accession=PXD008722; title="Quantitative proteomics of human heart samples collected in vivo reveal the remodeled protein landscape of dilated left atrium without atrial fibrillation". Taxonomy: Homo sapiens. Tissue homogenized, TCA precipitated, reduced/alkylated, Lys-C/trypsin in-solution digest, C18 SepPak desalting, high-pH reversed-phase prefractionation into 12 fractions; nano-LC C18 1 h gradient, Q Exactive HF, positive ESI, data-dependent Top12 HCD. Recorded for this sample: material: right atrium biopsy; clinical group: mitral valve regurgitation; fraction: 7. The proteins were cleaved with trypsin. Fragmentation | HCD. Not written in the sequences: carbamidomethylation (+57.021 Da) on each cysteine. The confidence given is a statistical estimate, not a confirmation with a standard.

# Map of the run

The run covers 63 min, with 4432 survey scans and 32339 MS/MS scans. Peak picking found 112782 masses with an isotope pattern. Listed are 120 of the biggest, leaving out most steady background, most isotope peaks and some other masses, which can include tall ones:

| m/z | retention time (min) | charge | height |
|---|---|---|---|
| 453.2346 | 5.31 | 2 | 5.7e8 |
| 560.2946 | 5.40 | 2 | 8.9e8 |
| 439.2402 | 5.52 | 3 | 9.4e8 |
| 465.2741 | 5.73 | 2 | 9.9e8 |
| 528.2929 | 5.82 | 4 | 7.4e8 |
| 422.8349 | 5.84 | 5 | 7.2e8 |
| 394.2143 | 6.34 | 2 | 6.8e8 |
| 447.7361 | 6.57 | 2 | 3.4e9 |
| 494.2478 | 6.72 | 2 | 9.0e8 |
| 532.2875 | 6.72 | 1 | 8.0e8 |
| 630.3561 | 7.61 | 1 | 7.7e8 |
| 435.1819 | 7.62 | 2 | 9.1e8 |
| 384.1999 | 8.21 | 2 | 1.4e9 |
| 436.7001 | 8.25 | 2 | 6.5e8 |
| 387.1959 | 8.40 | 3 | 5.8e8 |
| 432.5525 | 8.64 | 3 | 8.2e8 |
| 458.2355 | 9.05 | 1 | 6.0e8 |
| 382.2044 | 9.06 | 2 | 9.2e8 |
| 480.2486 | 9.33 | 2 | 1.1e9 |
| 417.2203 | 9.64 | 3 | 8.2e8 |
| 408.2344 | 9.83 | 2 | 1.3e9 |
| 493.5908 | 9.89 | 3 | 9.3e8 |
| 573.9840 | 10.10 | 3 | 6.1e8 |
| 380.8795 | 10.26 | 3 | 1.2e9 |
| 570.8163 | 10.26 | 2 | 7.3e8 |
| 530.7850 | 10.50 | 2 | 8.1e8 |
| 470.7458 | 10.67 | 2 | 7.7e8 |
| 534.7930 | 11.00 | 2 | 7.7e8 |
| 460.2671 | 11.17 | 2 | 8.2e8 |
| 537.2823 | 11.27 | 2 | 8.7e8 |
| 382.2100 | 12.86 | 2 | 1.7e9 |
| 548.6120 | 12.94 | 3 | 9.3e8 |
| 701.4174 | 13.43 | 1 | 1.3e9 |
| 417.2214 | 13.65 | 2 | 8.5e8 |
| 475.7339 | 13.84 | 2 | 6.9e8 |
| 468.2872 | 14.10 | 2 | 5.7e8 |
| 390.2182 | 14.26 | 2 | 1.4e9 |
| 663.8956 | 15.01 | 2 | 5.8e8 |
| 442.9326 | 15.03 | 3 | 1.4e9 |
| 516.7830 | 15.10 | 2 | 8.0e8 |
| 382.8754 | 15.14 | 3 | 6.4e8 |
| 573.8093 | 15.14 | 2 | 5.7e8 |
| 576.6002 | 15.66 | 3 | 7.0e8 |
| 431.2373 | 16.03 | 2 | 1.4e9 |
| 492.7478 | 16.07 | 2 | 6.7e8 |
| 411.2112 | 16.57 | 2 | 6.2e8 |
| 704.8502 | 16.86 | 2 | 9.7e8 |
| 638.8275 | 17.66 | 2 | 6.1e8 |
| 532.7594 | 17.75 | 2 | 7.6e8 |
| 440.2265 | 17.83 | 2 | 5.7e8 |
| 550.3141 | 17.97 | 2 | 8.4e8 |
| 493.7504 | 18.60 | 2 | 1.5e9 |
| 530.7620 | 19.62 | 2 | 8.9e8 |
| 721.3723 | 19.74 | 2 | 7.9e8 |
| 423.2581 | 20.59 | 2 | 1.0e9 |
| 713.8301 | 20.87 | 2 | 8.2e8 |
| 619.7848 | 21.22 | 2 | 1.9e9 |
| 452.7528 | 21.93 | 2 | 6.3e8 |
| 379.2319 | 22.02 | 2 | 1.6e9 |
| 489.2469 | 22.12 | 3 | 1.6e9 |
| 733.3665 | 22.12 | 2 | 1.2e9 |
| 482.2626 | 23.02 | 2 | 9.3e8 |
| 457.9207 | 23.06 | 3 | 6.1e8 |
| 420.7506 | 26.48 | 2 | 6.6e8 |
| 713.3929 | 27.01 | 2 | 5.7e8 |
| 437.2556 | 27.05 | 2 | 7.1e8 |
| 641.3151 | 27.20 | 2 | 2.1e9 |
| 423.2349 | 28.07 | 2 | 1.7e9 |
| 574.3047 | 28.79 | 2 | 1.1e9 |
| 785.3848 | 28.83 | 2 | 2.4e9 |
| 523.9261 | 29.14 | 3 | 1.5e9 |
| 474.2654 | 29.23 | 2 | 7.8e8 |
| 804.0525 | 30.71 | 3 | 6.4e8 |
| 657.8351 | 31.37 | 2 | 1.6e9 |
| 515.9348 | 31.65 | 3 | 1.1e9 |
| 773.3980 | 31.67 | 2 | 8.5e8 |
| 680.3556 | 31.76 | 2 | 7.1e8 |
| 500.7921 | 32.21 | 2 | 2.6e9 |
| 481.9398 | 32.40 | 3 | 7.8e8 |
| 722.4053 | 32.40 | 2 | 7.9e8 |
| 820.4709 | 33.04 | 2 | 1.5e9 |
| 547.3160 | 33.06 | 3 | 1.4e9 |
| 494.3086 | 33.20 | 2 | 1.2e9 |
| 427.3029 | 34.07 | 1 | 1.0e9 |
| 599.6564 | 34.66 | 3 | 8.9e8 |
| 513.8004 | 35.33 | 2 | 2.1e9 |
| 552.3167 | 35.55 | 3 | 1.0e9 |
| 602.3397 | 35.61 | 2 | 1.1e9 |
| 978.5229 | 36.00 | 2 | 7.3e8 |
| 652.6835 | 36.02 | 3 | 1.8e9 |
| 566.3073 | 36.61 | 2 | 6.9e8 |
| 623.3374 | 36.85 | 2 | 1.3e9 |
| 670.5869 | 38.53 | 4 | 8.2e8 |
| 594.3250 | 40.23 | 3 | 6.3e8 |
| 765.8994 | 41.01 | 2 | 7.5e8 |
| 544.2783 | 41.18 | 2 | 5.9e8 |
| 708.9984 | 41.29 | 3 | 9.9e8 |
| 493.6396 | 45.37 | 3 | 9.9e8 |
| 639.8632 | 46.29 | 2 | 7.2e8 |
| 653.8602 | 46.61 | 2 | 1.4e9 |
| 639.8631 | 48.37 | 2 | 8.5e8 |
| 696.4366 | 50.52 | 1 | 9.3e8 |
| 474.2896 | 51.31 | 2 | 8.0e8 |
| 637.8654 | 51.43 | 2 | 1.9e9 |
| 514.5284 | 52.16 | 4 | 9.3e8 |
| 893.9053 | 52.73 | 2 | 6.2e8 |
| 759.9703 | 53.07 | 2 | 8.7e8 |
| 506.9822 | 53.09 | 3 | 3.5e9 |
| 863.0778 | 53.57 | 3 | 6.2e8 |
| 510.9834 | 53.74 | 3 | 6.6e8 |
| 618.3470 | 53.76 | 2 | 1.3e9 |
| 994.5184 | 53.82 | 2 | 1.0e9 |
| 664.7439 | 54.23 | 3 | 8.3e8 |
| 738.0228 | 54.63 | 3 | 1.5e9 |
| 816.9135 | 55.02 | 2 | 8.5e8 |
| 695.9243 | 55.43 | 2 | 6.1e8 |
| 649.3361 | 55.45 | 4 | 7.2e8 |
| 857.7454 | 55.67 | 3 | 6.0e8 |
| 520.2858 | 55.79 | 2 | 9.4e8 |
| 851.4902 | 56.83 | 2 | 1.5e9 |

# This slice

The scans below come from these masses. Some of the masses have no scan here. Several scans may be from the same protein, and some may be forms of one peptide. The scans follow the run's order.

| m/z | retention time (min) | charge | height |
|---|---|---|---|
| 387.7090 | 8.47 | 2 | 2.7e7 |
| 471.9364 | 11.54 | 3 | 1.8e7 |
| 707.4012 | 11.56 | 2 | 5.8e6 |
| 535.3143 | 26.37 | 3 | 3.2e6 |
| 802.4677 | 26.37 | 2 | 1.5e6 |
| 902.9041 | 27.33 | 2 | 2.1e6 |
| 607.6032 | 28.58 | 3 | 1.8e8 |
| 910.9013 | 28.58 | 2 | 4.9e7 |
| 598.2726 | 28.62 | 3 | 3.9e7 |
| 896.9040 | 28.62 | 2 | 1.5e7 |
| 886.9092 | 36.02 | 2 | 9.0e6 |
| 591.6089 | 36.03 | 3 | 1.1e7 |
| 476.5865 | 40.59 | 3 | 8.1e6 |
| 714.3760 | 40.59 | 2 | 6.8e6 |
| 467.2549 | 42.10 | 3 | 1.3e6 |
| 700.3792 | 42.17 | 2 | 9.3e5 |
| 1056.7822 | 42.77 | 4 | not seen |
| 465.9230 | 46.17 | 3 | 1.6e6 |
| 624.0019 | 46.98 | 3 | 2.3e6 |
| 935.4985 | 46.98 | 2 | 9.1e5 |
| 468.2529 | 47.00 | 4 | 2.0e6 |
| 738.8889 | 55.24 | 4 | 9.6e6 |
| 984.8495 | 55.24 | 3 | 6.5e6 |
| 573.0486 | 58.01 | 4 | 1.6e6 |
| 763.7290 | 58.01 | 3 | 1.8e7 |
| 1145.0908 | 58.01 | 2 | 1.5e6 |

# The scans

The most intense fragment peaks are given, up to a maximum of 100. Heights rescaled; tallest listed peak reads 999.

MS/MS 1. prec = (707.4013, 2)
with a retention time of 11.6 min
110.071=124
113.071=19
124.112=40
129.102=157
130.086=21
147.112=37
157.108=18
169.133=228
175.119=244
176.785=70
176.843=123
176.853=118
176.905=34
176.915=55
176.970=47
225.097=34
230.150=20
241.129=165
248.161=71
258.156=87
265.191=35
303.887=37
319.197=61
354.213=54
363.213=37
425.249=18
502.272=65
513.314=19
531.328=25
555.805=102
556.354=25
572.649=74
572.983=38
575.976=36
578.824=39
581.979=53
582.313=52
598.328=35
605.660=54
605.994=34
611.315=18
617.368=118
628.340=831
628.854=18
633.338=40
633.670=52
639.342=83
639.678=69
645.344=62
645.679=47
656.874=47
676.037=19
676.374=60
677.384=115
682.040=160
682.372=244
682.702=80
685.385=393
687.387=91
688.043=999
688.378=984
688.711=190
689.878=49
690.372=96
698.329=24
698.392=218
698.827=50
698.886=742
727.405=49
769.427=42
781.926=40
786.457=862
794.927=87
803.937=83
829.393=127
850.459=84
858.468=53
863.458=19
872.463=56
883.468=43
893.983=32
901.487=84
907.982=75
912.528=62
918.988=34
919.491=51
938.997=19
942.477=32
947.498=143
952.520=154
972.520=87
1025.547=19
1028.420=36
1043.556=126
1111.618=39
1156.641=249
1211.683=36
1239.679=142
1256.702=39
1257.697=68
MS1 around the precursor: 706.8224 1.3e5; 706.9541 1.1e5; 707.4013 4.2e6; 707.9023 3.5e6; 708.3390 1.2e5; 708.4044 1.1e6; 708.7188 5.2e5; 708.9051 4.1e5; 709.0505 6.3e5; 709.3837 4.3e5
Proposed peptide: TRLAADVGKGAAQR (very high, 99%)
From: ADP/ATP translocase 1 (SLC25A4, P12235)
Explained peaks: 157.108 y1-H2O, 175.119 y1, 241.129 b2-NH3, 258.156 b2, 354.213 b3-NH3, 425.249 b4-NH3, 502.272 y5, 513.314 b5, 578.824 y12^2, 611.315 b6-NH3, 628.340 b6, 656.874 y13^2, 687.387 y7, 698.392 prec-H2O^2, 698.886 prec-NH3^2, 727.405 b7, 769.427 y8-NH3, 786.457 y8, 883.468 y9-H2O, 901.487 y9, 912.528 b9, 952.520 b10-NH3, 972.520 y10, 1025.547 y11-H2O, 1043.556 y11, 1111.618 b12, 1156.641 y12, 1211.683 a13, 1239.679 b13

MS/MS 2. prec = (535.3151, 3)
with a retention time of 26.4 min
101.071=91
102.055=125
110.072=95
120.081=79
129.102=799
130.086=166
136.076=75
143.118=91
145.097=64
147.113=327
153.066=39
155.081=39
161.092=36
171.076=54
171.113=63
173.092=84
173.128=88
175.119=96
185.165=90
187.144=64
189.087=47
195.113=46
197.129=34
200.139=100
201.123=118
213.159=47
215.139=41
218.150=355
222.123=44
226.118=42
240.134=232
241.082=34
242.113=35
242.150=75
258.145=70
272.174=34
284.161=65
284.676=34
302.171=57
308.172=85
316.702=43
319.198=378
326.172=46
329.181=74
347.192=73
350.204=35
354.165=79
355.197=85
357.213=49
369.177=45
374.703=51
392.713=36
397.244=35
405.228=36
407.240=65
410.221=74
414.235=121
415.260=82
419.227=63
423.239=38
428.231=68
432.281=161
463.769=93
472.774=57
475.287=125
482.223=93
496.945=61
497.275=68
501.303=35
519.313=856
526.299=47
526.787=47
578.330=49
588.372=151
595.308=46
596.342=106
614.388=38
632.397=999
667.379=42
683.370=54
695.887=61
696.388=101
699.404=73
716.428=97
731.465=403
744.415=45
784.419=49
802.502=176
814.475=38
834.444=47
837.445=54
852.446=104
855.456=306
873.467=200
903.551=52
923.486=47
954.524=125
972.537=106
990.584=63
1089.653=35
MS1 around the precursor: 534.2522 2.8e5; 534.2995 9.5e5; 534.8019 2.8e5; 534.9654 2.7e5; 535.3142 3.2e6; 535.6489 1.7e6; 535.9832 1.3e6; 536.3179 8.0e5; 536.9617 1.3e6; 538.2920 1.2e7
Proposed peptide: EKEKVSTAVLSITAK (very high, 99%)
From: 26S proteasome non-ATPase regulatory subunit 1 (PSMD1, Q99460)
Explained peaks: 102.055 a1, 129.102 y1-H2O, 130.086 y1-NH3, 143.118 int(AV-CO), 145.097 int(TA-CO), 147.113 y1, 155.081 int(TA-H2O), 161.092 int(ST-CO), 171.076 int(ST-H2O), 171.113 int(AV), 173.092 int(TA), 185.165 int(VL-CO), 187.144 int(IT-CO), 189.087 int(ST), 197.129 int(IT-H2O), 200.139 y2-H2O, 201.123 y2-NH3, 213.159 int(VL), 215.139 int(IT), 218.150 y2, 240.134 b2-H2O, 258.145 b2, 302.171 y3-NH3, 316.702 y6^2, 319.198 y3, 357.213 int(EKV), 369.177 b3-H2O, 392.713 b7-H2O^2, 428.231 b8-H2O^2, 432.281 y4, 497.275 b4-H2O, 501.303 y5-H2O, 519.313 y5, 596.342 b5-H2O, 614.388 y6-H2O, 632.397 y6, 683.370 b6-H2O, 731.465 y7, 784.419 b7-H2O, 802.502 y8, 855.456 b8-H2O, 873.467 b8, 903.551 y9, 954.524 b9-H2O, 972.537 b9, 990.584 y10, 1089.653 y11

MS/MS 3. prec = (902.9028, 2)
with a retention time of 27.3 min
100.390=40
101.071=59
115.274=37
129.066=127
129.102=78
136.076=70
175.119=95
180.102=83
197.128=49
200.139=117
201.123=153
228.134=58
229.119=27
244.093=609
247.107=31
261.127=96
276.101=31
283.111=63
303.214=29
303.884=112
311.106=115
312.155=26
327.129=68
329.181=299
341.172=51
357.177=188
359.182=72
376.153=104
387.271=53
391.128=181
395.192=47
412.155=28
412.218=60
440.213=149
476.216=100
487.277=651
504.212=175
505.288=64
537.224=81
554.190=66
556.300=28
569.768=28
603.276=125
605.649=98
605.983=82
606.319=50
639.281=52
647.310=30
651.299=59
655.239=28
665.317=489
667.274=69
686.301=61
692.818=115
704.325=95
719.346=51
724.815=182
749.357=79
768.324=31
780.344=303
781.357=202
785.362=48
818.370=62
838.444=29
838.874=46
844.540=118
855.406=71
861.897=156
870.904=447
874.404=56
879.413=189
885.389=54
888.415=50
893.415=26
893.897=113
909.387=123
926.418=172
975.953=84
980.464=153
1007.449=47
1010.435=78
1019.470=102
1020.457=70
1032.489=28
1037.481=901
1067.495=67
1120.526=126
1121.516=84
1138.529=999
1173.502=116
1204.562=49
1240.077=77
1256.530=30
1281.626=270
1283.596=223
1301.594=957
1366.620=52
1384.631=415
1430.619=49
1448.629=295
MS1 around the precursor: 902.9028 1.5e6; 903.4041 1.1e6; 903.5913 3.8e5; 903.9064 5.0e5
Proposed peptide: GADIM[Oxidation]YTGTVDCW[Oxidation]RK (high, 90%)
From: ADP/ATP translocase 1 (SLC25A4, P12235) (or a close relative)
Explained peaks: 101.071 a2, 129.066 b2, 129.102 y1-H2O, 136.076 Y immonium, 201.123 int(TV), 229.119 int(DI), 244.093 b3, 261.127 int(IM[Oxidation]), 283.111 int(M[Oxidation]Y-CO), 303.214 y2, 311.106 int(M[Oxidation]Y), 329.181 a4, 357.177 b4, 359.182 int(W[Oxidation]R), 376.153 int(DIM[Oxidation]), 412.155 int(M[Oxidation]YT), 440.213 b5-CH4SO, 476.216 a5, 487.277 y3-H2O, 504.212 b5, 505.288 y3, 569.768 y9^2, 603.276 b6-CH4SO, 639.281 a6, 647.310 y4-H2O, 651.299 y10^2, 665.317 y4, 667.274 b6, 692.818 y11-CH4SO^2, 704.325 b7-CH4SO, 724.815 y11^2, 749.357 y12-CH4SO^2, 768.324 b7, 780.344 y5, 781.357 y12^2, 838.874 y13^2, 870.904 prec-CH4SO^2, 879.413 y6, 893.897 prec-H2O^2, 980.464 y7, 1007.449 b10-H2O, 1019.470 y8-H2O, 1020.457 y8-NH3, 1037.481 y8, 1120.526 y9-H2O, 1138.529 y9, 1301.594 y10, 1384.631 y11-CH4SO, 1430.619 y11-H2O, 1448.629 y11

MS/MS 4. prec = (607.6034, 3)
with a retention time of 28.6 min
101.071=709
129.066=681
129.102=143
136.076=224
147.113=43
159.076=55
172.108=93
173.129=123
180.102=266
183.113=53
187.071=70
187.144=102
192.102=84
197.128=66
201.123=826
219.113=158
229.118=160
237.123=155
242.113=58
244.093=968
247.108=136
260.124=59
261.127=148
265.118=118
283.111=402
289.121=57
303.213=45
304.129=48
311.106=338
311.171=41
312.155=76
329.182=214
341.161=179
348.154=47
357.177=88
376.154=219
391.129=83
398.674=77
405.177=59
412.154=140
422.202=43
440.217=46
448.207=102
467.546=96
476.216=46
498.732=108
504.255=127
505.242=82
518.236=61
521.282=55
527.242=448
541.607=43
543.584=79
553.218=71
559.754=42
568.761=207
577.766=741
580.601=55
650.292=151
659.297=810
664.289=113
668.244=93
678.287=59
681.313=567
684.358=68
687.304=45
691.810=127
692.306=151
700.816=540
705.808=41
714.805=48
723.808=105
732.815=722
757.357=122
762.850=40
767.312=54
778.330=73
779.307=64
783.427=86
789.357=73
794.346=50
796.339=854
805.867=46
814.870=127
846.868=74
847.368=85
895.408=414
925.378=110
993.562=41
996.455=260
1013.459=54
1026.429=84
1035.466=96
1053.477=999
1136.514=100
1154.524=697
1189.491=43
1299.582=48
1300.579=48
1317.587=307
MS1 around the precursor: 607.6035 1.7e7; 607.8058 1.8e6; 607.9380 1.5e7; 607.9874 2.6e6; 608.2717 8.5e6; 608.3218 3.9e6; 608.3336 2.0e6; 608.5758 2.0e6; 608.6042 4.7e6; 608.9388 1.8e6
Compared with scan 3, the neutral mass is about 16.00 Da heavier. Shared peaks include scan 3's b2, b3, b4 and y2. Shifted by that mass: scan 3's y3 to 521.282, y4 to 681.313, y5 to 796.339, y6 to 895.408, y7 to 996.455.
Proposed peptide: GADIM[Oxidation]YTGTVDCW[Dioxidation]RK (high, 90%)
From: ADP/ATP translocase 1 (SLC25A4, P12235) (or a close relative)
Explained peaks: 101.071 a2, 129.066 b2, 129.102 y1-H2O, 136.076 Y immonium, 147.113 y1, 159.076 int(TG), 173.129 int(TV-CO), 183.113 int(TV-H2O), 187.071 int(AD), 201.123 int(TV), 229.118 int(DI), 237.123 int(YT-CO), 242.113 int(TGT-H2O), 244.093 b3, 247.108 int(YT-H2O), 260.124 int(TGT), 261.127 int(IM[Oxidation]), 265.118 int(YT), 283.111 int(M[Oxidation]Y-CO), 303.213 y2, 311.106 int(M[Oxidation]Y), 329.182 a4, 341.161 y4^2, 357.177 b4, 376.154 int(DIM[Oxidation]), 398.674 y5^2, 412.154 int(M[Oxidation]YT), 440.217 b5-CH4SO, 448.207 y6^2, 498.732 y7^2, 504.255 y3-NH3, 518.236 y8-H2O^2, 521.282 y3, 527.242 y8^2, 568.761 y9-H2O^2, 577.766 y9^2, 650.292 y10-H2O^2, 659.297 y10^2, 664.289 y4-NH3, 681.313 y4, 700.816 y11-CH4SO^2, 723.808 y11-H2O^2, 732.815 y11^2, 757.357 y12-CH4SO^2, 778.330 y5-H2O, 779.307 y5-NH3, 789.357 y12^2, 796.339 y5, 814.870 y13-CH4SO^2, 846.868 y13^2, 847.368 y13^2 13C, 895.408 y6, 996.455 y7, 1035.466 y8-H2O, 1053.477 y8, 1136.514 y9-H2O, 1154.524 y9, 1299.582 y10-H2O, 1300.579 y10-H2O 13C, 1317.587 y10

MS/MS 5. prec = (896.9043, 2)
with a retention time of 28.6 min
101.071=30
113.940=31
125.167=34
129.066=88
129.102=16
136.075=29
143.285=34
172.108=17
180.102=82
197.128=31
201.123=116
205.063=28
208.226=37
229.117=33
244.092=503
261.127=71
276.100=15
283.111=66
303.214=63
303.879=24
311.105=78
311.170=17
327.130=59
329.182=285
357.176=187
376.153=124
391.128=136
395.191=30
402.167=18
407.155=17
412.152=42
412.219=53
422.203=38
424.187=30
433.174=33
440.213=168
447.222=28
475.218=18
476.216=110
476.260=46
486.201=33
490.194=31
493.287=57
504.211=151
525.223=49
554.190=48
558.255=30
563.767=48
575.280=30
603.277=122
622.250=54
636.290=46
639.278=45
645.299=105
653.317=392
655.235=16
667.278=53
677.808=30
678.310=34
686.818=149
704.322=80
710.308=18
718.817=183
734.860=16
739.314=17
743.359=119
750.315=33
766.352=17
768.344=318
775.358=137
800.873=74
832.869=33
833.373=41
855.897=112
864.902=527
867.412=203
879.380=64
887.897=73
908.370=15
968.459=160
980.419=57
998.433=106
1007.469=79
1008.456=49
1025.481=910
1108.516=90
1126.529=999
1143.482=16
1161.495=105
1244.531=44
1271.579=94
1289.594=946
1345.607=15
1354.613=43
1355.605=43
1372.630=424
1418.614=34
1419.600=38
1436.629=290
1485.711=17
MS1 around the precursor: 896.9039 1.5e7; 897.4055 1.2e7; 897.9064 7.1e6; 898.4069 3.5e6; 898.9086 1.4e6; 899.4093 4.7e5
Relative to scan 3, this peptide measures about 12.00 Da lighter. Recurring here: that scan's b2, b3, b4, b5, b6 and y2. Shifted by that mass: scan 3's y3 to 493.287, y4 to 653.317, y5 to 768.344, y6 to 867.412, y7 to 968.459.
Proposed peptide: GADIM[Oxidation]YTGTVDCW[Trp->Kynurenin]RK (high, 90%)
From: ADP/ATP translocase 1 (SLC25A4, P12235) (or a close relative)
Explained peaks: 101.071 a2, 129.066 b2, 129.102 y1-H2O, 136.075 Y immonium, 201.123 int(TV), 229.117 int(DI), 244.092 b3, 261.127 int(IM[Oxidation]), 283.111 int(M[Oxidation]Y-CO), 303.214 y2, 311.105 int(M[Oxidation]Y), 329.182 a4, 357.176 b4, 376.153 int(DIM[Oxidation]), 412.152 int(M[Oxidation]YT), 424.187 int(IM[Oxidation]Y), 440.213 b5-CH4SO, 476.216 y7-NH3^2, 476.260 y3-NH3, 486.201 b5-H2O, 493.287 y3, 504.211 b5, 563.767 y9^2, 603.277 b6-CH4SO, 636.290 y4-NH3, 639.278 a6, 645.299 y10^2, 653.317 y4, 667.278 b6, 686.818 y11-CH4SO^2, 704.322 b7-CH4SO, 710.308 y11-NH3^2, 718.817 y11^2, 743.359 y12-CH4SO^2, 750.315 b7-H2O, 766.352 y12-H2O^2, 768.344 y5, 775.358 y12^2, 800.873 y13-CH4SO^2, 832.869 y13^2, 833.373 y13^2 13C, 864.902 prec-CH4SO^2, 867.412 y6, 887.897 prec-H2O^2, 968.459 y7, 1008.456 y8-NH3, 1108.516 y9-H2O, 1126.529 y9, 1271.579 y10-H2O, 1289.594 y10, 1372.630 y11-CH4SO, 1418.614 y11-H2O, 1419.600 y11-NH3, 1436.629 y11, 1485.711 y12-CH4SO

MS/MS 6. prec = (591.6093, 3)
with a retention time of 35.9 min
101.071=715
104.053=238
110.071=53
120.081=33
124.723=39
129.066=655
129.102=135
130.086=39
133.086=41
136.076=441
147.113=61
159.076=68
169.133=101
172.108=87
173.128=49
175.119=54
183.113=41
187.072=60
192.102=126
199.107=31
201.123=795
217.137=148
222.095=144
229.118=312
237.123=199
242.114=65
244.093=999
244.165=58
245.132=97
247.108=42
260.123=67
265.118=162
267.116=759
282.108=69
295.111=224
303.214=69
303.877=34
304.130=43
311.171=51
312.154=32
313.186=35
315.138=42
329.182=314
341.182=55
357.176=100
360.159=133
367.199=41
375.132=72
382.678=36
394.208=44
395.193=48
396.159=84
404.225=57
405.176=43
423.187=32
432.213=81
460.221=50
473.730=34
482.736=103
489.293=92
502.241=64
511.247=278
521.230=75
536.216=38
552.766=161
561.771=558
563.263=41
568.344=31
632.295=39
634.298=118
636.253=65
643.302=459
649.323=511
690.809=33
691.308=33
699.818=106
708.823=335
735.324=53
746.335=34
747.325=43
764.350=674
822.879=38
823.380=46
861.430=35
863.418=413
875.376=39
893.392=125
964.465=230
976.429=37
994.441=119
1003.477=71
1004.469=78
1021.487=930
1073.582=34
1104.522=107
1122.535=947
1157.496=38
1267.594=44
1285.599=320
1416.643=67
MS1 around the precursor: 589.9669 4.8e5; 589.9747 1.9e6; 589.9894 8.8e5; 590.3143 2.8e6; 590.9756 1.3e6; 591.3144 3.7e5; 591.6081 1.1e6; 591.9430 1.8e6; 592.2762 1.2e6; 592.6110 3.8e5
Against scan 3, the neutral mass is about 31.98 Da lighter. The peaks in common include that scan's b2, b3, b4 and y2. Shifted by that mass, divided by the ion's charge: that scan's y11 to 1416.643, y11^2 to 708.823, y13^2 to 822.879.
Proposed peptide: GADIMYTGTVDCWRK (very high, 99%)
From: ADP/ATP translocase 1 (SLC25A4, P12235) (or a close relative)
Explained peaks: 101.071 a2, 104.053 M immonium, 129.066 b2, 129.102 y1-H2O, 130.086 y1-NH3, 136.076 Y immonium, 147.113 y1, 159.076 int(TG), 173.128 int(TV-CO), 183.113 int(TV-H2O), 187.072 int(AD), 201.123 int(TV), 217.137 int(IM-CO), 229.118 int(DI), 237.123 int(YT-CO), 242.114 int(TGT-H2O), 244.093 b3, 245.132 int(IM), 247.108 int(YT-H2O), 260.123 int(TGT), 265.118 int(YT), 267.116 int(MY-CO), 295.111 int(MY), 303.214 y2, 329.182 a4, 357.176 b4, 360.159 int(DIM), 375.132 int(VDC), 382.678 y5^2, 396.159 int(MYT), 423.187 int(YTGT), 432.213 y6^2, 473.730 y7-H2O^2, 482.736 y7^2, 489.293 y3, 502.241 y8-H2O^2, 511.247 y8^2, 552.766 y9-H2O^2, 561.771 y9^2, 632.295 y4-NH3, 634.298 y10-H2O^2, 643.302 y10^2, 649.323 y4, 699.818 y11-H2O^2, 708.823 y11^2, 746.335 y5-H2O, 747.325 y5-NH3, 764.350 y5, 822.879 y13^2, 823.380 y13^2 13C, 863.418 y6, 964.465 y7, 1003.477 y8-H2O, 1004.469 y8-NH3, 1021.487 y8, 1104.522 y9-H2O, 1122.535 y9, 1267.594 y10-H2O, 1285.599 y10, 1416.643 y11

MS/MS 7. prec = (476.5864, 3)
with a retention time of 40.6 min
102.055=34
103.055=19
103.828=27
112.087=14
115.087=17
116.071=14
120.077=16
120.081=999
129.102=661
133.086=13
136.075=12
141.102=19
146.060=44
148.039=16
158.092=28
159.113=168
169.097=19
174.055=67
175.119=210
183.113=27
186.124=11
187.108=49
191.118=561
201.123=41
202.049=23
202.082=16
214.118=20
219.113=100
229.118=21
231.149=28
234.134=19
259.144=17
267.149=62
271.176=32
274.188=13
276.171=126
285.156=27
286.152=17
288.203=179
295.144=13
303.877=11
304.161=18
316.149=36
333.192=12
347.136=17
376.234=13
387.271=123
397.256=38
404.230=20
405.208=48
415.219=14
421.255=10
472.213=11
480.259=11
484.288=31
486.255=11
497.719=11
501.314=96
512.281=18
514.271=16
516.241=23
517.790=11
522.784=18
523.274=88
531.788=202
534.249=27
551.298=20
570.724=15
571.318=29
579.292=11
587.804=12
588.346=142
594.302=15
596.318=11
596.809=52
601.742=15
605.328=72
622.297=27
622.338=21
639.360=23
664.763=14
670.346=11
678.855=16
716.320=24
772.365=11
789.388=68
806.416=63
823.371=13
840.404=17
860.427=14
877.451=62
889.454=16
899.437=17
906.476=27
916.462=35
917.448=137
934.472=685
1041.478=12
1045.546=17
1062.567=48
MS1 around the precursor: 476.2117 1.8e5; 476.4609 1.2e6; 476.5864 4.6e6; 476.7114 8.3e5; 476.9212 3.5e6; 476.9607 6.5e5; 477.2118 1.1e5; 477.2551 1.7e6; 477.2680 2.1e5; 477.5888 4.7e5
Proposed peptide: AFFKGAW[Dioxidation]SNVLR (high, 90%)
From: ADP/ATP translocase 1 (SLC25A4, P12235) (or a close relative)
Explained peaks: 112.087 R-NH3 immonium, 120.081 F immonium, 158.092 y1-NH3, 175.119 y1, 186.124 int(KG), 191.118 a2, 202.082 int(SN), 214.118 int(NV), 219.113 b2, 267.149 b5-H2O^2, 271.176 y2-NH3, 276.171 int(FK), 288.203 y2, 295.144 int(FF), 333.192 int(FKG), 347.136 int(GAW[Dioxidation]), 387.271 y3, 404.230 int(FKGA), 480.259 int(FFKG), 484.288 y4-NH3, 501.314 y4, 522.784 y9-H2O^2, 523.274 y9-NH3^2, 531.788 y9^2, 551.298 b5, 571.318 y5-NH3, 588.346 y5, 596.318 y10-H2O^2, 596.809 y10-NH3^2, 605.328 y10^2, 622.338 b6, 670.346 y11-NH3^2, 678.855 y11^2, 789.388 y6-NH3, 806.416 y6, 823.371 b7-NH3, 840.404 b7, 860.427 y7-NH3, 877.451 y7, 916.462 y8-H2O, 917.448 y8-NH3, 934.472 y8, 1041.478 b9, 1045.546 y9-NH3, 1062.567 y9

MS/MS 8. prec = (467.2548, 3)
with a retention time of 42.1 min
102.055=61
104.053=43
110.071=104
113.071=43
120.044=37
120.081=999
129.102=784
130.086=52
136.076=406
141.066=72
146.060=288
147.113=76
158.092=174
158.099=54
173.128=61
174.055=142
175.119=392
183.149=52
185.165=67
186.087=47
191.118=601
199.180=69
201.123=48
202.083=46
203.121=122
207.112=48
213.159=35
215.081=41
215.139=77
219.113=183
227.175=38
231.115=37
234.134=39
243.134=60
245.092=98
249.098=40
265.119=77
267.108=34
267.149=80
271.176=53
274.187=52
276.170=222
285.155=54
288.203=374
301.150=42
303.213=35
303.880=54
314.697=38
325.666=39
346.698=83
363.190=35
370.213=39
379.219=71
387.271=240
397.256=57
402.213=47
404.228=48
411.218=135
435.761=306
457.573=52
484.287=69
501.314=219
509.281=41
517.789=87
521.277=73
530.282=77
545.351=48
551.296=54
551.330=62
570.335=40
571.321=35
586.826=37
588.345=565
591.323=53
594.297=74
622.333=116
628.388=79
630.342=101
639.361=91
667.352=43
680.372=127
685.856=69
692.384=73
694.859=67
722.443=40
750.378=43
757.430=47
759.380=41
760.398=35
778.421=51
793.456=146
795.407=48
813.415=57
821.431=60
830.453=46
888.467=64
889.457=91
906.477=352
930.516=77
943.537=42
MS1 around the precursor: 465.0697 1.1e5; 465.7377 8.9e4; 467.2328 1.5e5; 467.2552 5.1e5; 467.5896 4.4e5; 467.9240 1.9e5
Compared with scan 7, this peptide measures about 27.99 Da lighter. Shared peaks include that scan's b2, b5, b6, y1, y2, y3, y4 and y5. Shifted by that mass, divided by the ion's charge: that scan's y6 to 778.421, y8 to 906.477, y9^2 to 517.789, y10^2 to 591.323.
Proposed peptide: AFFKGAW[Trp->Kynurenin]SNVLR (high, 90%)
From: ADP/ATP translocase 1 (SLC25A4, P12235) (or a close relative)
Explained peaks: 120.081 F immonium, 158.092 y1-NH3, 175.119 y1, 185.165 int(VL-CO), 191.118 a2, 202.083 int(SN), 213.159 int(VL), 219.113 b2, 267.149 b5-H2O^2, 271.176 y2-NH3, 276.170 int(FK), 288.203 y2, 301.150 int(SNV), 387.271 y3, 404.228 int(FKGA), 484.287 y4-NH3, 501.314 y4, 509.281 y9-NH3^2, 517.789 y9^2, 551.296 b5, 570.335 y5-H2O, 571.321 y5-NH3, 588.345 y5, 591.323 y10^2, 622.333 b6, 778.421 y6, 888.467 y8-H2O, 889.457 y8-NH3, 906.477 y8

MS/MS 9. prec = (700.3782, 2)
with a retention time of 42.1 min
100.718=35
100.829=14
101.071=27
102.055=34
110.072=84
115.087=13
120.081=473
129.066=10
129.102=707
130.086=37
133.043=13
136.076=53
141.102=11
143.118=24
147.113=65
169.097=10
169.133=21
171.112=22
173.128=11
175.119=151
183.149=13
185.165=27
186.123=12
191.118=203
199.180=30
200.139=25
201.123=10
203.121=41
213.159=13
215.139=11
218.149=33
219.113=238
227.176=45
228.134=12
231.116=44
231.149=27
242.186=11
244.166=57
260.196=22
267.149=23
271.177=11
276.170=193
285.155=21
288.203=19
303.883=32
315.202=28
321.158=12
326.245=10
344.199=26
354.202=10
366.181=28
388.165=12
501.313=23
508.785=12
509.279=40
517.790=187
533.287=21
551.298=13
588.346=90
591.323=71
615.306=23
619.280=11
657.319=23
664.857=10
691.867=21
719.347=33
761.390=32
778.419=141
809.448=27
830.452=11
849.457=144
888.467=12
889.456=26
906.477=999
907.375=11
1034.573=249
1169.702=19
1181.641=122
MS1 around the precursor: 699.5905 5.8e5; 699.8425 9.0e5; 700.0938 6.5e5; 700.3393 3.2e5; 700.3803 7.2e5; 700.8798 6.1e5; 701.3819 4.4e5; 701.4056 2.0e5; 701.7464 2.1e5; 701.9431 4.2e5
Same neutral mass as scan 8, at another charge and at about the same time. Shared peaks include that scan's y1, y2, y4, y5, y6, y8, y9^2 and y10^2.
Proposed peptide: AFFKGAW[Trp->Kynurenin]SNVLR (high, 90%)
From: ADP/ATP translocase 1 (SLC25A4, P12235) (or a close relative)
Explained peaks: 101.071 int(GA-CO), 120.081 F immonium, 129.066 int(GA), 175.119 y1, 185.165 int(VL-CO), 186.123 int(KG), 191.118 a2, 213.159 int(VL), 219.113 b2, 271.177 y2-NH3, 276.170 int(FK), 288.203 y2, 366.181 b3, 501.313 y4, 508.785 y9-H2O^2, 509.279 y9-NH3^2, 517.790 y9^2, 533.287 b5-H2O, 551.298 b5, 588.346 y5, 591.323 y10^2, 664.857 y11^2, 691.867 prec-NH3^2, 761.390 y6-NH3, 778.419 y6, 849.457 y7, 888.467 y8-H2O, 889.456 y8-NH3, 906.477 y8, 1034.573 y9, 1181.641 y10

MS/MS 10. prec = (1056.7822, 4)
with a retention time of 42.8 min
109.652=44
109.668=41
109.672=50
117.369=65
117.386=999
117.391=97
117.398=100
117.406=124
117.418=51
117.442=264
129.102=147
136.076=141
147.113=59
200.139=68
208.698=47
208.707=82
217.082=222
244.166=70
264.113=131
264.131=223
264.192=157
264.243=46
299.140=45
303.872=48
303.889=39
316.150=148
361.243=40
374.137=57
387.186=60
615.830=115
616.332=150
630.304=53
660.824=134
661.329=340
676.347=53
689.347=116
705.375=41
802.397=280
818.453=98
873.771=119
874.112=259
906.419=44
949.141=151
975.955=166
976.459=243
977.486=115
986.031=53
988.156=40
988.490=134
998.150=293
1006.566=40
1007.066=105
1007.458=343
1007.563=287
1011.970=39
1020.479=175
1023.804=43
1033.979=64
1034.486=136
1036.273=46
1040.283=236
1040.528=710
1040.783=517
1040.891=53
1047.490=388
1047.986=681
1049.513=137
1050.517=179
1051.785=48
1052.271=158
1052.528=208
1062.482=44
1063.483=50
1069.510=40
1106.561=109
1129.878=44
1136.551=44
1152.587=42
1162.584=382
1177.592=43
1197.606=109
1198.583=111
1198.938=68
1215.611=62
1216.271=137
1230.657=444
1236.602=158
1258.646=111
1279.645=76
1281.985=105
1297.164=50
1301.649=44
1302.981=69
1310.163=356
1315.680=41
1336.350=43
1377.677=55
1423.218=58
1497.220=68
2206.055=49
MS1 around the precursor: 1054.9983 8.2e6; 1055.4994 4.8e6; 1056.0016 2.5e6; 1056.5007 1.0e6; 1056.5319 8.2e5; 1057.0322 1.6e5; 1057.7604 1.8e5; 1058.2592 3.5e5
Proposed peptide: SEVAKDFEPERVVAAPQRPGTEPQPEM[Oxidation]PDTVLQSETLK selected as M+2 (high, 90%)
From: Mitochondrial proton/calcium exchanger protein (LETM1, O95202)
Explained peaks: 129.102 y1-H2O, 147.113 y1, 217.082 b2, 316.150 b3, 361.243 y3, 374.137 int(PEM[Oxidation]), 387.186 b4, 615.830 y11^2, 616.332 y11^2 13C, 630.304 b6, 689.347 y12^2, 705.375 y6, 802.397 y14^2, 818.453 y7, 873.771 b24^3, 874.112 b24^3 13C, 906.419 b8, 949.141 b26^3, 977.486 y35^4, 998.150 b27^3, 1040.283 prec-CH4SO^4, 1040.528 prec-CH4SO^4 13C, 1040.783 prec-CH4SO^4 13C2, 1049.513 y19-H2O^2, 1051.785 prec-H2O^4, 1197.606 b22^2, 1230.657 y11, 1236.602 y33^3, 1301.649 b24-NH3^2, 1302.981 y35^3, 1310.163 b24^2, 1377.677 y12, 1423.218 b26^2

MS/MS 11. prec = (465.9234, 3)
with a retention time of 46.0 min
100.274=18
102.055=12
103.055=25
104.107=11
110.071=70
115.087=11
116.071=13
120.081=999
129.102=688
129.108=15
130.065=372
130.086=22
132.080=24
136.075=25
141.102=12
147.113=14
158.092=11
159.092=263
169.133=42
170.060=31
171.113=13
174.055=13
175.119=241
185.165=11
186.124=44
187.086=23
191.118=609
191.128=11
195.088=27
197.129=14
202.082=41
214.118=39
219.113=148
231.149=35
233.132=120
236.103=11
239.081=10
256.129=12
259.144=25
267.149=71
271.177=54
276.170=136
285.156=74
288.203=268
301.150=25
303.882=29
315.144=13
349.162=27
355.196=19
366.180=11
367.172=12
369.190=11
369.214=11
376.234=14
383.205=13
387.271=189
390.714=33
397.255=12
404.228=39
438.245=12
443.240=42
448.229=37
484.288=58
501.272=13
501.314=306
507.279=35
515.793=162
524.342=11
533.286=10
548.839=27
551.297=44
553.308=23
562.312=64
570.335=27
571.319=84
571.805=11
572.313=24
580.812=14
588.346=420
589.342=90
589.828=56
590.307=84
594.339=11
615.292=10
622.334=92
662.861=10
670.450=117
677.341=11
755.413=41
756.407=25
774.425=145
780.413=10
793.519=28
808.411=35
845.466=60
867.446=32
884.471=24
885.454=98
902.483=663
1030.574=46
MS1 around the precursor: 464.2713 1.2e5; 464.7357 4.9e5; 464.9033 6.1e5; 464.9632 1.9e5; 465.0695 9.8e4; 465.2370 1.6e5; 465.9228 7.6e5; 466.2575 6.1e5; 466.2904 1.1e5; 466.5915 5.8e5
Relative to scan 9, this peptide measures about 3.99 Da lighter. Shared peaks include scan 9's b2, b3, b5, y1, y2, y4 and y5. Moved by the same mass, divided by the ion's charge: that scan's y6 to 774.425, y7 to 845.466, y8 to 902.483, y9 to 1030.574, y9^2 to 515.793.
Proposed peptide: AFFKGAWSNVLR (very high, 99%)
From: ADP/ATP translocase 1 (SLC25A4, P12235) (or a close relative)
Explained peaks: 120.081 F immonium, 158.092 y1-NH3, 159.092 W immonium, 175.119 y1, 186.124 int(KG), 191.118 a2, 202.082 int(SN), 214.118 int(NV), 219.113 b2, 267.149 b5-H2O^2, 271.177 y2-NH3, 276.170 int(FK), 288.203 y2, 301.150 int(SNV), 315.144 int(GAW), 366.180 b3, 387.271 y3, 404.228 int(FKGA), 443.240 int(KGAW), 448.229 b8^2, 484.288 y4-NH3, 501.314 y4, 507.279 y9-NH3^2, 515.793 y9^2, 533.286 b5-H2O, 551.297 b5, 570.335 y5-H2O, 571.319 y5-NH3, 580.812 y10-NH3^2, 588.346 y5, 594.339 a6, 622.334 b6, 662.861 y11^2, 756.407 y6-H2O, 774.425 y6, 780.413 a7, 808.411 b7, 845.466 y7, 884.471 y8-H2O, 885.454 y8-NH3, 902.483 y8, 1030.574 y9

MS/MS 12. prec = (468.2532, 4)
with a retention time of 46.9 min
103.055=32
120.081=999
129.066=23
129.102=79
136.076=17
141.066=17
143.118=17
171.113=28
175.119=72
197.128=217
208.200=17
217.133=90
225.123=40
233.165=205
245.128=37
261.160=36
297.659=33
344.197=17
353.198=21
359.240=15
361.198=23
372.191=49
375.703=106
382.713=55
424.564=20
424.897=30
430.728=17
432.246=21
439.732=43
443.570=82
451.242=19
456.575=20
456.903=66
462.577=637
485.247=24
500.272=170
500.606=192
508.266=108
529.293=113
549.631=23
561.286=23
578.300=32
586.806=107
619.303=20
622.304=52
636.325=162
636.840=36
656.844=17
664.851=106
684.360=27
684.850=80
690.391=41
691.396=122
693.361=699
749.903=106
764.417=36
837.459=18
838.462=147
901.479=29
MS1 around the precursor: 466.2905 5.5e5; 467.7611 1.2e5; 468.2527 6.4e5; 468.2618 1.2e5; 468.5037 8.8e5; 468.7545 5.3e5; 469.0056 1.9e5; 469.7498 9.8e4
Proposed peptide: [Gln->pyro-Glu]-QLFLGGVDRHKQFWR (very high, 99%)
From: ADP/ATP translocase 1 (SLC25A4, P12235)
Explained peaks: 120.081 F immonium, 143.118 int(LG-CO), 171.113 int(LG), 175.119 y1, 197.128 a2, 225.123 b2, 233.165 int(LF-CO), 261.160 int(LF), 344.197 a3, 353.198 y7^3, 361.198 y2, 372.191 b3, 382.713 y5^2, 424.564 y9^3, 424.897 y9^3 13C, 443.570 y10^3, 451.242 y6^2, 462.577 y11^3, 500.272 y12^3, 500.606 y12^3 13C, 508.266 y3, 529.293 y7^2, 586.806 y8^2, 619.303 y4-NH3, 636.325 y4, 664.851 y10^2, 684.360 y11-H2O^2, 684.850 y11-NH3^2, 693.361 y11^2, 749.903 y12^2, 764.417 y5, 901.479 y6

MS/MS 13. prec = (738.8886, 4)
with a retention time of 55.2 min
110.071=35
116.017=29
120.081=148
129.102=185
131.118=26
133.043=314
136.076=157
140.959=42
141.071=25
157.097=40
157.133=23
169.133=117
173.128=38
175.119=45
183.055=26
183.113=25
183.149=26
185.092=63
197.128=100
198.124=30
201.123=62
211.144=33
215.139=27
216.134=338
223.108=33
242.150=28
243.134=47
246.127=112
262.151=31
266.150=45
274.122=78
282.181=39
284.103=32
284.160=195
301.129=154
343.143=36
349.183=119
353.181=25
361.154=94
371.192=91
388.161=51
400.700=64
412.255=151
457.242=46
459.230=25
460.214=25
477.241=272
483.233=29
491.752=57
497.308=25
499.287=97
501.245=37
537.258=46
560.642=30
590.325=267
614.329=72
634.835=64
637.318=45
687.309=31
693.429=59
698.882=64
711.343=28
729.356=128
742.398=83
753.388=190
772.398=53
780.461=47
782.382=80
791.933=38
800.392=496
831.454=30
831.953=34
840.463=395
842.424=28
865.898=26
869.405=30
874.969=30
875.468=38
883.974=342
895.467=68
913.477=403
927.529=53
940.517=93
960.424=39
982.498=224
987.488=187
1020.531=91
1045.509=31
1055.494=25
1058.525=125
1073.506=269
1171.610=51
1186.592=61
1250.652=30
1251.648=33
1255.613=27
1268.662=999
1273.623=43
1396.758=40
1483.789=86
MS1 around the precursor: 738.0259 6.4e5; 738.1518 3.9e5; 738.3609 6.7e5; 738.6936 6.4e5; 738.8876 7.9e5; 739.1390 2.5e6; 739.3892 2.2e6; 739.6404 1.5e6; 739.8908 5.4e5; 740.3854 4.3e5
Proposed peptide: YHSLLDALCISPVSKPLAFSYLQSSR (very high, 99%)
From: Isoform 6 of PDZ and LIM domain protein 5 (PDLIM5, Q96HC4-6)
Explained peaks: 110.071 H immonium, 120.081 F immonium, 133.043 C(cam) immonium, 136.076 Y immonium, 157.097 int(SP-CO), 169.133 int(PV-CO), 173.128 int(SL-CO), 175.119 y1, 183.113 int(SL-H2O), 183.149 int(PL-CO), 185.092 int(SP), 197.128 int(PV), 198.124 int(SK-H2O), 201.123 int(SL), 211.144 int(PL), 216.134 int(SK), 242.150 int(LQ), 246.127 int(LC-CO), 262.151 y2, 266.150 int(SPV-H2O), 274.122 int(LC), 282.181 int(PLA), 284.160 int(SPV), 301.129 b2, 343.143 int(CIS-H2O), 349.183 y3, 361.154 int(CIS), 371.192 int(SPVS), 388.161 b3, 400.700 b7^2, 412.255 int(PVSK), 457.242 b8^2, 459.230 y4-H2O, 460.214 y4-NH3, 477.241 y4, 483.233 b4-H2O, 501.245 b4, 537.258 b9^2, 560.642 y15^3, 590.325 y5, 614.329 b5, 634.835 y11^2, 637.318 b11^2, 698.882 y12^2, 711.343 b6-H2O, 729.356 b6, 742.398 y13^2, 753.388 y6, 772.398 a7, 782.382 b7-H2O, 791.933 y14^2, 800.392 b7, 831.454 y15-H2O^2, 831.953 y15-NH3^2, 840.463 y15^2, 874.969 y16-H2O^2, 875.468 y16-NH3^2, 883.974 y16^2, 895.467 b8-H2O, 913.477 b8, 940.517 y17^2, 987.488 y8, 1020.531 y18^2, 1045.509 a9, 1055.494 b9-H2O, 1058.525 y9, 1073.506 b9, 1171.610 y10, 1186.592 b10, 1250.652 y11-H2O, 1251.648 y11-H2O 13C, 1255.613 b11-H2O, 1268.662 y11, 1273.623 b11, 1396.758 y12, 1483.789 y13

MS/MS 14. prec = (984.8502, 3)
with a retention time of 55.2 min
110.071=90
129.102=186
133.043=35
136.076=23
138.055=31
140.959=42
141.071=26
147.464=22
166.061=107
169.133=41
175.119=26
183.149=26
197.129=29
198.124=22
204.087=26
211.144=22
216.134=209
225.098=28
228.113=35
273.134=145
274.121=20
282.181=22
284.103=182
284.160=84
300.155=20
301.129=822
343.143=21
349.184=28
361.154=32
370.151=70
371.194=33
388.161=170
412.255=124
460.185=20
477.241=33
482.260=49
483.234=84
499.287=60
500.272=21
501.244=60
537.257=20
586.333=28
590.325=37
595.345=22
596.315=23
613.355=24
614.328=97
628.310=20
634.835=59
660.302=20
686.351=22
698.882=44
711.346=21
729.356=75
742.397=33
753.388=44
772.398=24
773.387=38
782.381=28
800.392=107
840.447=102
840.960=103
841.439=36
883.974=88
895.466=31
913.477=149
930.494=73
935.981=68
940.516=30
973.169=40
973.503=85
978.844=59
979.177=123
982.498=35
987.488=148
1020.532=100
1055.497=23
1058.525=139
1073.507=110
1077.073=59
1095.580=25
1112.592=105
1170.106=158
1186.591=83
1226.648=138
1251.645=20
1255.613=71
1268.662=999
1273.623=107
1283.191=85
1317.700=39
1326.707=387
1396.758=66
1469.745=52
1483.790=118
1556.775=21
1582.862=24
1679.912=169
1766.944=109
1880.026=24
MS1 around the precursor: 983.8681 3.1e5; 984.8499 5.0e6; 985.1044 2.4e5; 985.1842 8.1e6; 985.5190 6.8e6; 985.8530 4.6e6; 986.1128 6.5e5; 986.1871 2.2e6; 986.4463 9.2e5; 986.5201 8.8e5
Same neutral mass as scan 13, at another charge and at about the same time. The peaks in common include scan 13's y11^2, y12, y12^2, y13, y13^2, y16^2, y17^2 and y18^2.
Proposed peptide: YHSLLDALCISPVSKPLAFSYLQSSR (very high, 99%)
From: Isoform 6 of PDZ and LIM domain protein 5 (PDLIM5, Q96HC4-6)
Explained peaks: 110.071 H immonium, 133.043 C(cam) immonium, 136.076 Y immonium, 169.133 int(PV-CO), 175.119 y1, 183.149 int(PL-CO), 197.129 int(PV), 198.124 int(SK-H2O), 211.144 int(PL), 216.134 int(SK), 225.098 int(HS), 273.134 a2, 274.121 int(LC), 282.181 int(PLA), 284.160 int(SPV), 300.155 int(LDA), 301.129 b2, 343.143 int(CIS-H2O), 349.184 y3, 361.154 int(CIS), 370.151 b3-H2O, 371.194 int(SPVS), 388.161 b3, 412.255 int(PVSK), 460.185 int(DALC), 477.241 y4, 483.234 b4-H2O, 501.244 b4, 537.257 b9^2, 586.333 a5, 590.325 y5, 596.315 b5-H2O, 614.328 b5, 628.310 b11-H2O^2, 634.835 y11^2, 698.882 y12^2, 711.346 b6-H2O, 729.356 b6, 742.397 y13^2, 753.388 y6, 772.398 a7, 782.381 b7-H2O, 800.392 b7, 883.974 y16^2, 895.466 b8-H2O, 913.477 b8, 930.494 y25^3, 940.516 y17^2, 978.844 prec-H2O^3, 979.177 prec-NH3^3, 987.488 y8, 1020.532 y18^2, 1055.497 b9-H2O, 1058.525 y9, 1073.507 b9, 1077.073 y19^2, 1112.592 y20^2, 1170.106 y21^2, 1186.591 b10, 1226.648 y22^2, 1251.645 y11-NH3, 1255.613 b11-H2O, 1268.662 y11, 1273.623 b11, 1283.191 y23^2, 1317.700 y24-H2O^2, 1326.707 y24^2, 1396.758 y12, 1469.745 b13, 1483.790 y13, 1556.775 b14, 1582.862 y14, 1679.912 y15, 1766.944 y16, 1880.026 y17

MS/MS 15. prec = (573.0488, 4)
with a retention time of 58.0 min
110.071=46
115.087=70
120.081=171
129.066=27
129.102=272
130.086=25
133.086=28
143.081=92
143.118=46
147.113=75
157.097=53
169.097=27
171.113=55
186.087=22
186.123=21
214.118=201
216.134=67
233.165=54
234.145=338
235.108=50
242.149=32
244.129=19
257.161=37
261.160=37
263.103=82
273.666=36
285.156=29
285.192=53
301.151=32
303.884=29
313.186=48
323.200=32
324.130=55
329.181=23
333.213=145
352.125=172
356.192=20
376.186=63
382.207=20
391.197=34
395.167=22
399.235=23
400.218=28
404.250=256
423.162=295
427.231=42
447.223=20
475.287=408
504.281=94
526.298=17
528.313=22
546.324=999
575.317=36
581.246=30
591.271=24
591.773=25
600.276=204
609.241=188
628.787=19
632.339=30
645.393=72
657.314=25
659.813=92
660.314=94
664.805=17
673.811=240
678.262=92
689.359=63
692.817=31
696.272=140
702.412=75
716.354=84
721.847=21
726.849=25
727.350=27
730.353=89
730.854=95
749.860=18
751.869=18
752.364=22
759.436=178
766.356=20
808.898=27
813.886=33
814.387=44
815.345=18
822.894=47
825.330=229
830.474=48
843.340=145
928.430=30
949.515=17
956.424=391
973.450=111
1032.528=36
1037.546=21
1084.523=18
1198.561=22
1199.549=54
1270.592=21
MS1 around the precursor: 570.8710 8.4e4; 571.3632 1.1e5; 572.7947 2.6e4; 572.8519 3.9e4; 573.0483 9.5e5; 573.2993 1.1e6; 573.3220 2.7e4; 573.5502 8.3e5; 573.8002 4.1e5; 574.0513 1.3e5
Proposed peptide: [Acetyl]-GDHAWSFLKDFLAGGVAAAVSK (very high, 99%)
From: ADP/ATP translocase 1 (SLC25A4, P12235)
Explained peaks: 110.071 H immonium, 115.087 int(AA-CO), 120.081 F immonium, 129.066 int(AG), 129.102 y1-H2O, 130.086 y1-NH3, 143.081 int(AA), 143.118 int(VA-CO), 147.113 y1, 157.097 int(GV), 171.113 int(VA), 186.087 int(AGG), 214.118 int(GGV), 216.134 y2-H2O, 233.165 int(FL-CO), 234.145 y2, 235.108 int(SF), 242.149 int(LAG), 244.129 int(KD), 261.160 int(FL), 263.103 int(DF), 273.666 y6^2, 285.156 int(AGGV), 313.186 int(VAAA), 323.200 y7^2, 324.130 a3, 329.181 int(AAVS), 333.213 y3, 352.125 b3, 376.186 int(DFL), 391.197 int(KDF), 395.167 a4, 404.250 y4, 423.162 b4, 447.223 int(DFLA), 475.287 y5, 504.281 int(FLKD), 528.313 y6-H2O, 546.324 y6, 581.246 a5, 591.271 b10-H2O^2, 591.773 b10-H2O^2 13C, 600.276 b10^2, 609.241 b5, 645.393 y7, 664.805 b11-H2O^2, 673.811 b11^2, 678.262 b6-H2O, 696.272 b6, 702.412 y8, 721.847 b12-NH3^2, 730.353 b12^2, 730.854 b12^2 13C, 759.436 y9, 813.886 b15-H2O^2, 814.387 b15-NH3^2, 815.345 a7, 822.894 b15^2, 825.330 b7-H2O, 830.474 y10, 843.340 b7, 928.430 a8, 956.424 b8, 1084.523 b9, 1199.549 b10

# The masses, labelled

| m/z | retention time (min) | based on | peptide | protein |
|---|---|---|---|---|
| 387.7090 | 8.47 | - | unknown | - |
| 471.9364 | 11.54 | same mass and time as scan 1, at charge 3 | TRLAADVGKGAAQR | SLC25A4 |
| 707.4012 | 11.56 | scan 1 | TRLAADVGKGAAQR | SLC25A4 |
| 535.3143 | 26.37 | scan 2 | EKEKVSTAVLSITAK | PSMD1 |
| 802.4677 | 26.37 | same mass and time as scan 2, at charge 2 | EKEKVSTAVLSITAK | PSMD1 |
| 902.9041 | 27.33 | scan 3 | GADIM[Oxidation]YTGTVDCW[Oxidation]RK | SLC25A4 (or a close relative) |
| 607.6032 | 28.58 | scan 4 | GADIM[Oxidation]YTGTVDCW[Dioxidation]RK | SLC25A4 (or a close relative) |
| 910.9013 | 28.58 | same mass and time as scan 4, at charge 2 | GADIM[Oxidation]YTGTVDCW[Dioxidation]RK | SLC25A4 (or a close relative) |
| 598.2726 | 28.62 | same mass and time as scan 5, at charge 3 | GADIM[Oxidation]YTGTVDCW[Trp->Kynurenin]RK | SLC25A4 (or a close relative) |
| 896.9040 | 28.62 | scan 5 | GADIM[Oxidation]YTGTVDCW[Trp->Kynurenin]RK | SLC25A4 (or a close relative) |
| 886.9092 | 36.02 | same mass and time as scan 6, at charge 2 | GADIMYTGTVDCWRK | SLC25A4 (or a close relative) |
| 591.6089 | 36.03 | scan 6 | GADIMYTGTVDCWRK | SLC25A4 (or a close relative) |
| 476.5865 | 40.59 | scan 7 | AFFKGAW[Dioxidation]SNVLR | SLC25A4 (or a close relative) |
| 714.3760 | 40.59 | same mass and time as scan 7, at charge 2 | AFFKGAW[Dioxidation]SNVLR | SLC25A4 (or a close relative) |
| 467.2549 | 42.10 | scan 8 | AFFKGAW[Trp->Kynurenin]SNVLR | SLC25A4 (or a close relative) |
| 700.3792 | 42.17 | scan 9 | AFFKGAW[Trp->Kynurenin]SNVLR | SLC25A4 (or a close relative) |
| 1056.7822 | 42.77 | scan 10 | SEVAKDFEPERVVAAPQRPGTEPQPEM[Oxidation]PDTVLQSETLK selected as M+2 | LETM1 |
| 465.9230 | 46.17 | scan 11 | AFFKGAWSNVLR | SLC25A4 (or a close relative) |
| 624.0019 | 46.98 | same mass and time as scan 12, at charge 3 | [Gln->pyro-Glu]-QLFLGGVDRHKQFWR | SLC25A4 |
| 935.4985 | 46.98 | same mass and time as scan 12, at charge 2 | [Gln->pyro-Glu]-QLFLGGVDRHKQFWR | SLC25A4 |
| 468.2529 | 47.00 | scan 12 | [Gln->pyro-Glu]-QLFLGGVDRHKQFWR | SLC25A4 |
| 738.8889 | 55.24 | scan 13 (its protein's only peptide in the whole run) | YHSLLDALCISPVSKPLAFSYLQSSR | PDLIM5 (rests on one peptide) |
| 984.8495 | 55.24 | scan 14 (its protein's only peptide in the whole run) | YHSLLDALCISPVSKPLAFSYLQSSR | PDLIM5 (rests on one peptide) |
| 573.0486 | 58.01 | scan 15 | [Acetyl]-GDHAWSFLKDFLAGGVAAAVSK | SLC25A4 |
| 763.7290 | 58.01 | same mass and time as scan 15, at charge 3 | [Acetyl]-GDHAWSFLKDFLAGGVAAAVSK | SLC25A4 |
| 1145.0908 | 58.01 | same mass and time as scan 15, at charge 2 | [Acetyl]-GDHAWSFLKDFLAGGVAAAVSK | SLC25A4 |

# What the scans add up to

- Scans 1, 3, 4, 5, 6, 7, 8, 9, 11, 12 and 15: 5 peptides of ADP/ATP translocase 1 (SLC25A4, P12235). These scans cover residues 2-23, 97-111, 139-152, 246-260 and 269-280 of its 298 residues. 2 of the peptides could also come from a close relative.